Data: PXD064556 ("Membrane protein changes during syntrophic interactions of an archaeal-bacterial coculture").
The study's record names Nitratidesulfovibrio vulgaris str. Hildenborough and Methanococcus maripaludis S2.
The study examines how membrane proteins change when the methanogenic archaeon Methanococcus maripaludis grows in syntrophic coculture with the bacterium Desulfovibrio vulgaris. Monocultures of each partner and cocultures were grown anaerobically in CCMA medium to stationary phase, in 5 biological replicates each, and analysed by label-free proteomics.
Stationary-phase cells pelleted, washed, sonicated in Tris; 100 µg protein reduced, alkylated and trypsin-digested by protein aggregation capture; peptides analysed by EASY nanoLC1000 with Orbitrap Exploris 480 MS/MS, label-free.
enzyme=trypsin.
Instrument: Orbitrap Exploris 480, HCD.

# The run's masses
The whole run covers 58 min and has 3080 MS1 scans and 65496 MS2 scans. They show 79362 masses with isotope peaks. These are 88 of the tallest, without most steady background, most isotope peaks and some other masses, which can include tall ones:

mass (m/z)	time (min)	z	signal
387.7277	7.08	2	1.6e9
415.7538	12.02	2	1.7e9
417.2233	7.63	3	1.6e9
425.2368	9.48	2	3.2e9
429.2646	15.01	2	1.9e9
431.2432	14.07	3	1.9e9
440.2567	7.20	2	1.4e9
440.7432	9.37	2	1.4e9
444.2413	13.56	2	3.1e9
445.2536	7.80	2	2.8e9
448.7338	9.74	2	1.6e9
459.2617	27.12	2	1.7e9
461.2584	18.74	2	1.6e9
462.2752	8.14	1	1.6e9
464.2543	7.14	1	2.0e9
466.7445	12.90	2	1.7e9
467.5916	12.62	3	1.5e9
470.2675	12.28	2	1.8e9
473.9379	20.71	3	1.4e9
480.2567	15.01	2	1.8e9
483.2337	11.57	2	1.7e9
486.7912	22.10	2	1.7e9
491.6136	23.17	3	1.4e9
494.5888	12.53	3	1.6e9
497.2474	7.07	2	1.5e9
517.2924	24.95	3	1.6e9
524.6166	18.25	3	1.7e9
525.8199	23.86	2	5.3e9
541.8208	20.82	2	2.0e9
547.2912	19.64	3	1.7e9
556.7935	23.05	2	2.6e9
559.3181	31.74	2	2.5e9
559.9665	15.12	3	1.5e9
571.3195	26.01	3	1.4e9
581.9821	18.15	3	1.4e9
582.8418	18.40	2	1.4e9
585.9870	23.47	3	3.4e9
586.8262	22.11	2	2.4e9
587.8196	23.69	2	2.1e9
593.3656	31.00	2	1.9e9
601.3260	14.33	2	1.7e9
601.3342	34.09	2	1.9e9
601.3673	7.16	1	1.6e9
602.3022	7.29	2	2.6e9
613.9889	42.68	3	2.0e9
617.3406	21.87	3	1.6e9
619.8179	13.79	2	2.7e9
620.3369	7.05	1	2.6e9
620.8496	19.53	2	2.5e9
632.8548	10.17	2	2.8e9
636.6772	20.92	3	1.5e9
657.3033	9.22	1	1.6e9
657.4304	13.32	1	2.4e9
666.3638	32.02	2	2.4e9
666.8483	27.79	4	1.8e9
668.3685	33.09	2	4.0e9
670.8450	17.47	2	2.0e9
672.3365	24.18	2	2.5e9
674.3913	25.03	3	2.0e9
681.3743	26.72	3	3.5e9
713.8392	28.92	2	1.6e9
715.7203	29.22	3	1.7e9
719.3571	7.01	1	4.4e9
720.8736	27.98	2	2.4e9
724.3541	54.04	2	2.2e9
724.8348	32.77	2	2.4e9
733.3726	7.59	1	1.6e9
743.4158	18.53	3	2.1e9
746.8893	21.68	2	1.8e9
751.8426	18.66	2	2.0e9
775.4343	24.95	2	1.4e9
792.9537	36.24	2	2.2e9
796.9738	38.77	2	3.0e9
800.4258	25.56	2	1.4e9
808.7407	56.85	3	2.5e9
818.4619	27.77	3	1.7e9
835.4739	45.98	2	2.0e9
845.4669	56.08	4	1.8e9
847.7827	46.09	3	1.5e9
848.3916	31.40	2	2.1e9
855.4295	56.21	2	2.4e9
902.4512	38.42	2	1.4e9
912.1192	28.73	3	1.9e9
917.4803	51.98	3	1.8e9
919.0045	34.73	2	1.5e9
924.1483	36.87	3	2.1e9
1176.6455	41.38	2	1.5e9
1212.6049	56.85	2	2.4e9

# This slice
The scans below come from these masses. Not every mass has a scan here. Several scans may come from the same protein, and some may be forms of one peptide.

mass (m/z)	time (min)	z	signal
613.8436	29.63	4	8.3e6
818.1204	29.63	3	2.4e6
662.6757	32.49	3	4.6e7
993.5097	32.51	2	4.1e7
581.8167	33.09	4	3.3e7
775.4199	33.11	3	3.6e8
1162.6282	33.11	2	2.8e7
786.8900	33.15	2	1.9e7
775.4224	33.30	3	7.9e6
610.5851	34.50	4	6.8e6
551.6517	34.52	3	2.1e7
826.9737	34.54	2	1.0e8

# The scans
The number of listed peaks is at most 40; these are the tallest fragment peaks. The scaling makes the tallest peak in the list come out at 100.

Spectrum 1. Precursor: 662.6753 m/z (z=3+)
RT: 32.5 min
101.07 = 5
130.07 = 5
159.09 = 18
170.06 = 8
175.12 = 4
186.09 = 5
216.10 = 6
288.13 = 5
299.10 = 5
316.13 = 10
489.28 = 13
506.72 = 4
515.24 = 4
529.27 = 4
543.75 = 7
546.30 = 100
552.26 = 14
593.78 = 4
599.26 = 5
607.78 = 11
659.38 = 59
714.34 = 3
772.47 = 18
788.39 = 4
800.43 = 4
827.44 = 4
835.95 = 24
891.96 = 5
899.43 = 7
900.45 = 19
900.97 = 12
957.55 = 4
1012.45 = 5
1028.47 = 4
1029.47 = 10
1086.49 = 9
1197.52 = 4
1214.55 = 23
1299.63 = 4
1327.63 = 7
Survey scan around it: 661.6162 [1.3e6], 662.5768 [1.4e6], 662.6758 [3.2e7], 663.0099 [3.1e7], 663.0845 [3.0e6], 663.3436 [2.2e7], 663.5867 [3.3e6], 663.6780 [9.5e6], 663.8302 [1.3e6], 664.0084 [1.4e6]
Proposed peptide: WEAERDLEGQLLGGSGLR 99%
Ions assigned: 546.30 = y6; 659.38 = y7; 835.95 = y16 2+; 1214.55 = b10; 159.09 = Imm-W; 772.47 = y8; 489.28 = y5; 607.78 = b10 2+; 1029.47 = b8; 316.13 = b2; 1086.49 = b9; 1327.63 = b11; 543.75 = b9 2+; 599.26 = b10-NH3 2+; 288.13 = a2; 891.96 = y17-NH3 2+; 101.07 = Imm-Q; 1012.45 = b8-NH3; 186.09 = GQ internal; 1197.52 = b10-NH3; 827.44 = y16-NH3 2+; 506.72 = b8-NH3 2+; 515.24 = b8 2+; 957.55 = y10; 175.12 = y1; 800.43 = y15 2+; 529.27 = y6-NH3

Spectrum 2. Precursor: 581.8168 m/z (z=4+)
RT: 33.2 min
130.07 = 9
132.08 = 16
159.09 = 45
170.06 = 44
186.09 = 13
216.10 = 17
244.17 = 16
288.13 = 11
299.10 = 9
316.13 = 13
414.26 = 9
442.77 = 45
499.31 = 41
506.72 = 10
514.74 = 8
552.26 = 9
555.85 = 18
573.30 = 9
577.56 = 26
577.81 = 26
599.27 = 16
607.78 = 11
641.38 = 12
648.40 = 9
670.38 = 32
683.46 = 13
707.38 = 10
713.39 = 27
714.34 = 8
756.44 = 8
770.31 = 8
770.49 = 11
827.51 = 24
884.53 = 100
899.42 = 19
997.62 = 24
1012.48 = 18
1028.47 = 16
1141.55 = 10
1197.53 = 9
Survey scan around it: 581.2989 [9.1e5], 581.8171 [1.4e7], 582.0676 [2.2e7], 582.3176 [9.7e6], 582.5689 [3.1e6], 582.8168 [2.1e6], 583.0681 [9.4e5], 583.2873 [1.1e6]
Compared with scan 1, this peptide measures about 338.23 Da heavier. Shared peaks include that scan's b2 and b10 2+. Moved by the same mass: scan 1's y5 to 827.51 (y8 here), y6 to 884.53 (y9 here), y7 to 997.62 (y10 here).
Proposed peptide: WEAERDLEGQLLGGSGLRIPK 99%
Ions assigned: 884.53 = y9; 442.77 = y9 2+; 159.09 = Imm-W; 499.31 = y10 2+; 670.38 = y19 3+; 713.39 = y20 3+; 577.81 = parent-NH3 4+ isotope; 577.56 = parent-NH3 4+; 997.62 = y10; 827.51 = y8; 555.85 = y11 2+; 599.27 = b10-NH3 2+; 244.17 = y2; 186.09 = GQ internal; 316.13 = b2; 683.46 = y6; 288.13 = a2; 770.49 = y7; 607.78 = b10 2+; 506.72 = b8-NH3 2+; 414.26 = y8 2+; 648.40 = y13 2+; 1197.53 = b10-NH3; 770.31 = b6-NH3

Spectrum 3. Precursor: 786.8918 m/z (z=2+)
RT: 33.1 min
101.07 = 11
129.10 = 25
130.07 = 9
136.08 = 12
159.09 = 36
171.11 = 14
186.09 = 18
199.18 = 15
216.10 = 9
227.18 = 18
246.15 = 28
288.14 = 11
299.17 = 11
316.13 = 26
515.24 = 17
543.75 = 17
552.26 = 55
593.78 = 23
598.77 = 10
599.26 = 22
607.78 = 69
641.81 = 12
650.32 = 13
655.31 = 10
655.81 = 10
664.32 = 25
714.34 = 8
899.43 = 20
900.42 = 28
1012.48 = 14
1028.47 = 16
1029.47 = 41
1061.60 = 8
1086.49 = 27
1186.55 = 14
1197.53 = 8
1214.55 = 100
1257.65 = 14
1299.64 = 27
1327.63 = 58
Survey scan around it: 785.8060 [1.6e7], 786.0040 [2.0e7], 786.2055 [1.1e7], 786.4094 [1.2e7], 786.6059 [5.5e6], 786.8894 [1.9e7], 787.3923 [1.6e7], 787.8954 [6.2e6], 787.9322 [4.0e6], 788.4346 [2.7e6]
Against scan 1, this peptide measures about 413.24 Da lighter. Recurring here: that scan's b2, b8, b8 2+, b9, b9 2+, b10, b10 2+ and b11. Shifted by that mass: that scan's y7 to 246.15 (y3 here).
Proposed peptide: WEAERDLEGQLLGG 90%
Ions assigned: 1214.55 = b10; 607.78 = b10 2+; 1327.63 = b11; 1029.47 = b8; 159.09 = Imm-W; 246.15 = y3; 900.42 = b7; 1086.49 = b9; 1299.64 = a11; 316.13 = b2; 664.32 = b11 2+; 599.26 = b10-NH3 2+; 186.09 = GQ internal; 227.18 = LL internal; 543.75 = b9 2+; 515.24 = b8 2+; 199.18 = LL-CO internal; 1257.65 = y12; 171.11 = LG internal; 1186.55 = a10; 101.07 = Imm-Q; 299.17 = GQL internal; 288.14 = a2; 598.77 = b10-H2O 2+; 655.31 = b11-H2O 2+; 655.81 = b11-NH3 2+

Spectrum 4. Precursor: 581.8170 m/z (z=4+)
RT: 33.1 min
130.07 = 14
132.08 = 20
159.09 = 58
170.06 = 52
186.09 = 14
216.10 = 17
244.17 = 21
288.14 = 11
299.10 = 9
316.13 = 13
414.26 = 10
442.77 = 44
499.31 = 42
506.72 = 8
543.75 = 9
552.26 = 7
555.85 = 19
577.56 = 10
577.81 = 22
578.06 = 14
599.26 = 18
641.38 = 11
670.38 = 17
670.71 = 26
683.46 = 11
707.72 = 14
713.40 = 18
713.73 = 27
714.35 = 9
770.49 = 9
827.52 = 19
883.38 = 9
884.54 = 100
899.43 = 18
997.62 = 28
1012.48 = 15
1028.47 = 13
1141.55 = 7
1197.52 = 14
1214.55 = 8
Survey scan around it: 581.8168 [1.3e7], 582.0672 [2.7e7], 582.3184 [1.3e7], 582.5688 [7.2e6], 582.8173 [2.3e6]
Same precursor as scan 2 and at about the same time. The peaks in common include scan 2's y8 2+, y9, y9 2+, y10, y10 2+, y11 2+, y19 3+ and y20 3+.
Proposed peptide: WEAERDLEGQLLGGSGLRIPK 99%
Ions assigned: 884.54 = y9; 159.09 = Imm-W; 442.77 = y9 2+; 499.31 = y10 2+; 997.62 = y10; 713.73 = y20 3+ isotope; 670.71 = y19 3+ isotope; 577.81 = parent-NH3 4+ isotope; 244.17 = y2; 827.52 = y8; 555.85 = y11 2+; 599.26 = b10-NH3 2+; 713.40 = y20 3+; 670.38 = y19 3+; 186.09 = GQ internal; 578.06 = parent-NH3 4+ 2nd isotope; 1197.52 = b10-NH3; 316.13 = b2; 288.14 = a2; 683.46 = y6; 414.26 = y8 2+; 577.56 = parent-NH3 4+; 883.38 = b7-NH3; 543.75 = b9 2+; 770.49 = y7; 506.72 = b8-NH3 2+; 1214.55 = b10

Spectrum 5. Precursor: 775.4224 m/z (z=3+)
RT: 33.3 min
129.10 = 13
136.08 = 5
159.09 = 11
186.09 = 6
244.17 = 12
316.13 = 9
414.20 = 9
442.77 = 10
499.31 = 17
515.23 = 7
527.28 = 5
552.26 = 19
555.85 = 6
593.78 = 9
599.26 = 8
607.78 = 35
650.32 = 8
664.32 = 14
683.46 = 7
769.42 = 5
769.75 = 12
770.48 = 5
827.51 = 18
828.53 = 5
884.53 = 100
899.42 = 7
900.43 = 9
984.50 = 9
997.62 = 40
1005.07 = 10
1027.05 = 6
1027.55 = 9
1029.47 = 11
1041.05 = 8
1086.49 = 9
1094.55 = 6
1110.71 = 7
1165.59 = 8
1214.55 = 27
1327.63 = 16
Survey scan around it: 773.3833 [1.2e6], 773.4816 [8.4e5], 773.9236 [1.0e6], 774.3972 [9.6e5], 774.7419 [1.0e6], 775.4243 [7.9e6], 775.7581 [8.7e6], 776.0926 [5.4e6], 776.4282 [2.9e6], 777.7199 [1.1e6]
Same neutral mass as scan 4, in a different charge state and at about the same time. The peaks in common include scan 4's y2, y6, y8, y9, y9 2+, y10, y10 2+ and y11 2+.
Proposed peptide: WEAERDLEGQLLGGSGLRIPK 99%
Ions assigned: 884.53 = y9; 997.62 = y10; 607.78 = b10 2+; 1214.55 = b10; 827.51 = y8; 499.31 = y10 2+; 1327.63 = b11; 664.32 = b11 2+; 129.10 = y1-H2O; 769.75 = parent-NH3 3+; 244.17 = y2; 159.09 = Imm-W; 1029.47 = b8; 442.77 = y9 2+; 1005.07 = y19 2+; 1086.49 = b9; 316.13 = b2; 984.50 = b18 2+; 900.43 = b7; 1041.05 = b19 2+; 599.26 = b10-NH3 2+; 1110.71 = y11; 683.46 = y6; 515.23 = b8 2+; 555.85 = y11 2+; 186.09 = GQ internal; 769.42 = parent-H2O 3+

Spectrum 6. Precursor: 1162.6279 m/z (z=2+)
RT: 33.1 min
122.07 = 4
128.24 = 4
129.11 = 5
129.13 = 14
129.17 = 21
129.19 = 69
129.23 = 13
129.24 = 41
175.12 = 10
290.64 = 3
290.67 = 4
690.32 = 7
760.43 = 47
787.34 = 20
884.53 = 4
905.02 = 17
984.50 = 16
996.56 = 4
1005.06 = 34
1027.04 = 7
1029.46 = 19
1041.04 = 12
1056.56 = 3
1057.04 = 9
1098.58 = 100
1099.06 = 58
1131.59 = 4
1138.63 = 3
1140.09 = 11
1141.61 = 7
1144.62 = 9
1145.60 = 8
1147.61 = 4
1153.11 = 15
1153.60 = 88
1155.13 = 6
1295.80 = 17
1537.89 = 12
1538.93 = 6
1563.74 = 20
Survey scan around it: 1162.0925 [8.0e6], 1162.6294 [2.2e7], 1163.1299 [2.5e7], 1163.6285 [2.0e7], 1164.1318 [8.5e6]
Same neutral mass as scan 5, in a different charge state and at about the same time. The peaks in common include that scan's b8, b18 2+, b19 2+, y9 and y19 2+.
Proposed peptide: WEAERDLEGQLLGGSGLRIPK 90%
Ions assigned: 1153.60 = parent-H2O 2+; 1005.06 = y19 2+; 787.34 = b6; 1029.46 = b8; 1295.80 = y13; 905.02 = y17 2+; 984.50 = b18 2+; 1537.89 = y15; 1041.04 = b19 2+; 129.11 = Imm-R; 884.53 = y9; 996.56 = y19-NH3 2+

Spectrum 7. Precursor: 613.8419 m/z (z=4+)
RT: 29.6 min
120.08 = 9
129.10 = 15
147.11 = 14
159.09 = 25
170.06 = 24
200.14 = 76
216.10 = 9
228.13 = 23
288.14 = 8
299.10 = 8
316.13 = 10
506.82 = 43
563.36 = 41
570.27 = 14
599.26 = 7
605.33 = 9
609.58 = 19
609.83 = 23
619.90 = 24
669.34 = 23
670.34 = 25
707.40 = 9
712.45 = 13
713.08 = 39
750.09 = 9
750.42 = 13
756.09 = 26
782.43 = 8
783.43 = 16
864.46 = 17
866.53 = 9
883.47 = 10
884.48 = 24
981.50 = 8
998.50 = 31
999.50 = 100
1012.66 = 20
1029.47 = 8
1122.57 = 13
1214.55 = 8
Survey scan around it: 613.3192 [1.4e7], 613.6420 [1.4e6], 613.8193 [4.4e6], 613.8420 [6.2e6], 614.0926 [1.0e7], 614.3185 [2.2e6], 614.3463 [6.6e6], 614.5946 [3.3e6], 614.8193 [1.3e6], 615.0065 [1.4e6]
Relative to scan 5, this peptide measures about 128.09 Da heavier. Recurring here: that scan's b2, b8 and b10. Shifted by that mass, divided by the ion's charge: scan 5's y9 2+ to 506.82 (y10 2+ here), y10 2+ to 563.36 (y11 2+ here), y11 2+ to 619.90 (y12 2+ here).
Proposed peptide: WEAERDLEGQLLGGSGLRIPKK 90%
Ions assigned: 506.82 = y10 2+; 563.36 = y11 2+; 713.08 = y20 3+; 756.09 = y21 3+; 159.09 = Imm-W; 619.90 = y12 2+; 609.83 = parent-NH3 4+ isotope; 609.58 = parent-NH3 4+; 129.10 = y1-H2O; 147.11 = y1; 316.13 = b2; 1029.47 = b8; 288.14 = a2; 1214.55 = b10; 599.26 = b10-NH3 2+
Apparently also in the isolation window: NIDTIVYMTR [z=2] - 228.13 = b2; 570.27 = y4; 669.34 = y5; 782.43 = y6; 883.47 = y7; 998.50 = y8

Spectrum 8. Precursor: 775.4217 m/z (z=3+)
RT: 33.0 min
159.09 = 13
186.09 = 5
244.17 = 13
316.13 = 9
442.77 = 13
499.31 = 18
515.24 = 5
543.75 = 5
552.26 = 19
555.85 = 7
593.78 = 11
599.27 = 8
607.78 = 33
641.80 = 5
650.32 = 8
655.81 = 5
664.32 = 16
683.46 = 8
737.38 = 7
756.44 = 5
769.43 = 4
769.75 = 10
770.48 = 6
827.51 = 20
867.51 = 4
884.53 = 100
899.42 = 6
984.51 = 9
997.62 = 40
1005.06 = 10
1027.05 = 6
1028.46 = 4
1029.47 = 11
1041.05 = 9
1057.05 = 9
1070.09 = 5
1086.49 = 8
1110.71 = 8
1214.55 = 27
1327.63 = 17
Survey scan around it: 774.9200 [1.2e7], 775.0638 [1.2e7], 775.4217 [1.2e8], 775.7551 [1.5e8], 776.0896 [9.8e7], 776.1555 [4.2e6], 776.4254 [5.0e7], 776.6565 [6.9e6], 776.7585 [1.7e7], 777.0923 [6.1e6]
The same neutral mass as scan 6, in a different charge state and at about the same time. Recurring here: that scan's b8, b18 2+, b19 2+, y9 and y19 2+.
Proposed peptide: WEAERDLEGQLLGGSGLRIPK 99%
Ions assigned: 884.53 = y9; 997.62 = y10; 607.78 = b10 2+; 1214.55 = b10; 827.51 = y8; 499.31 = y10 2+; 1327.63 = b11; 664.32 = b11 2+; 159.09 = Imm-W; 244.17 = y2; 442.77 = y9 2+; 1029.47 = b8; 769.75 = parent-NH3 3+; 1005.06 = y19 2+; 316.13 = b2; 984.51 = b18 2+; 1041.05 = b19 2+; 599.27 = b10-NH3 2+; 1086.49 = b9; 1110.71 = y11; 683.46 = y6; 555.85 = y11 2+; 543.75 = b9 2+; 515.24 = b8 2+; 186.09 = GQ internal; 655.81 = b11-NH3 2+; 867.51 = y9-NH3

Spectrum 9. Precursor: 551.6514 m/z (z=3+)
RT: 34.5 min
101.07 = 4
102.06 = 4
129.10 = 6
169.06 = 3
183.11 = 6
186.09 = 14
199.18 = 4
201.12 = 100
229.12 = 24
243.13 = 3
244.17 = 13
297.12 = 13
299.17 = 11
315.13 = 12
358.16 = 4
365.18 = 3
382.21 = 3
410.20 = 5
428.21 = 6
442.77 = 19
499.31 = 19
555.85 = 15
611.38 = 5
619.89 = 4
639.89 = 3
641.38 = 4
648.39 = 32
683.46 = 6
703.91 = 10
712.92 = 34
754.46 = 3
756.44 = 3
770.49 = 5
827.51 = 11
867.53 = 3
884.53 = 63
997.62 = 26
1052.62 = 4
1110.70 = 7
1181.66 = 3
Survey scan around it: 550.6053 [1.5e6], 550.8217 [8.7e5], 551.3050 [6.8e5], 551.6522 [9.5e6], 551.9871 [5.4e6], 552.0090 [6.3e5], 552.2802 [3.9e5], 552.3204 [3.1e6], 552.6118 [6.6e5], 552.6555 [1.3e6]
Against scan 2, this peptide measures about 671.31 Da lighter. Recurring here: scan 2's y7, y8, y9, y9 2+, y10, y10 2+, y11 2+ and y13 2+.
Proposed peptide: DLEGQLLGGSGLRIPK 99%
Ions assigned: 201.12 = a2; 884.53 = y9; 712.92 = y14 2+; 648.39 = y13 2+; 997.62 = y10; 229.12 = b2; 442.77 = y9 2+; 499.31 = y10 2+; 555.85 = y11 2+; 186.09 = GQ internal; 297.12 = EGQ-H2O internal; 244.17 = y2; 315.13 = EGQ internal; 299.17 = GQL internal; 827.51 = y8; 703.91 = y14-H2O 2+; 1110.70 = y11; 428.21 = LEGQ internal; 129.10 = y1-H2O; 683.46 = y6; 770.49 = y7; 358.16 = b3; 619.89 = y12 2+; 102.06 = Imm-E; 101.07 = Imm-Q; 639.89 = y13-NH3 2+; 243.13 = LE internal

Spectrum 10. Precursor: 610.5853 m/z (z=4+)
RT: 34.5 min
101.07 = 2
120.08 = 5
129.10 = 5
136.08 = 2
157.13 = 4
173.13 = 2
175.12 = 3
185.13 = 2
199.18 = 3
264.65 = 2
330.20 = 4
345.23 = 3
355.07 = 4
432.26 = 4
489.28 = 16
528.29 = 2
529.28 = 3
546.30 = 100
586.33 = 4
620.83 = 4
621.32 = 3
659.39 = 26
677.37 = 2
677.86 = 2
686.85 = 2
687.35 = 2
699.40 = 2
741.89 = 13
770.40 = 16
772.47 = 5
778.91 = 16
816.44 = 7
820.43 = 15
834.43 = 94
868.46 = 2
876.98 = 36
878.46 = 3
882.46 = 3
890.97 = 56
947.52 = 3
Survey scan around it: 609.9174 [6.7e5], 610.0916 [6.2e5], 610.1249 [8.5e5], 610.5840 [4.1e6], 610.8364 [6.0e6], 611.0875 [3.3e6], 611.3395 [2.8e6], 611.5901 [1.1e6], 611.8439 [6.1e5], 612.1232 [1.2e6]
Compared with scan 1, this peptide measures about 453.31 Da heavier. Shared peaks include that scan's y1, y5, y6, y7 and y8. Moved by the same mass, divided by the ion's charge: scan 1's b8 2+ to 741.89 (b12 2+ here), b9 2+ to 770.40 (b13 2+ here), b10 2+ to 834.43 (b14 2+ here).
Proposed peptide: AILRWEAERDLEGQLLGGSGLR 99%
Ions assigned: 546.30 = y6; 834.43 = b14 2+; 890.97 = b15 2+; 659.39 = y7; 489.28 = y5; 770.40 = b13 2+; 741.89 = b12 2+; 772.47 = y8; 330.20 = y7 2+; 620.83 = b10 2+; 157.13 = a2; 432.26 = y4; 882.46 = b15-NH3 2+; 175.12 = y1; 345.23 = y3; 947.52 = b16 2+; 529.28 = y6-NH3; 528.29 = y6-H2O; 101.07 = Imm-Q; 677.37 = b11 2+; 264.65 = y6-H2O 2+; 185.13 = b2

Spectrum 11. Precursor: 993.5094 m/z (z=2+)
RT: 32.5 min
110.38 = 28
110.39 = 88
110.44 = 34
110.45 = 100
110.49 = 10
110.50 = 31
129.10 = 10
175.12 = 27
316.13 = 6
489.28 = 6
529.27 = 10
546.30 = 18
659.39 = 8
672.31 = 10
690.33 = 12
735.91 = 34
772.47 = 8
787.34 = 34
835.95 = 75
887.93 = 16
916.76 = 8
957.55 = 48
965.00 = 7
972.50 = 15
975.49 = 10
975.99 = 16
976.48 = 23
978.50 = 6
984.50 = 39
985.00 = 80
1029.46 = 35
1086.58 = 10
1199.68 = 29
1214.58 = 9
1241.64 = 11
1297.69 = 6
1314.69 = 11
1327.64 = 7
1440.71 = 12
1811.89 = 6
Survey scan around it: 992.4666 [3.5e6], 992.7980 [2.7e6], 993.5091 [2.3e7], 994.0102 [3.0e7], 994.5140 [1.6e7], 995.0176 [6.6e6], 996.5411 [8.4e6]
Same neutral mass as scan 1, in a different charge state and at about the same time. Shared peaks include that scan's b11, y1, y5, y6, y7, y8, y10 and y16 2+.
Proposed peptide: WEAERDLEGQLLGGSGLR 99%
Ions assigned: 985.00 = parent-NH3 2+; 835.95 = y16 2+; 957.55 = y10; 984.50 = parent-H2O 2+; 1029.46 = b8; 735.91 = y14 2+; 787.34 = b6; 1199.68 = y12; 175.12 = y1; 546.30 = y6; 1440.71 = b12; 1314.69 = y13; 1086.58 = y11; 672.31 = b5; 529.27 = y6-NH3; 659.39 = y7; 772.47 = y8; 1327.64 = b11; 1297.69 = y13-NH3; 489.28 = y5; 1811.89 = b17; 316.13 = b2

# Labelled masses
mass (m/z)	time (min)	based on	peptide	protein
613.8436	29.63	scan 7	WEAERDLEGQLLGGSGLRIPKK	purP
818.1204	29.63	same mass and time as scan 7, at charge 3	WEAERDLEGQLLGGSGLRIPKK	purP
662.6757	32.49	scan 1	WEAERDLEGQLLGGSGLR	purP
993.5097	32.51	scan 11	WEAERDLEGQLLGGSGLR	purP
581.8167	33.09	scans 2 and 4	WEAERDLEGQLLGGSGLRIPK	purP
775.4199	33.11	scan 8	WEAERDLEGQLLGGSGLRIPK	purP
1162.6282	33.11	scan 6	WEAERDLEGQLLGGSGLRIPK	purP
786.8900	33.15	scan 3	WEAERDLEGQLLGG	purP
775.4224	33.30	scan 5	WEAERDLEGQLLGGSGLRIPK	purP
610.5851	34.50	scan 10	AILRWEAERDLEGQLLGGSGLR	purP
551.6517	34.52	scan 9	DLEGQLLGGSGLRIPK	purP
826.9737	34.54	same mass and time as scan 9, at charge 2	DLEGQLLGGSGLRIPK	purP

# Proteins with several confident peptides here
- Scans 1, 2, 3, 4, 5, 6, 7, 8, 9, 10 and 11: 6 peptides of 5-formaminoimidazole-4-carboxamide-1-(beta)-D-ribofuranosyl 5'-monophosphate synthetase (purP, Q6LXH8). These scans cover residues 117-142 of its 361 residues.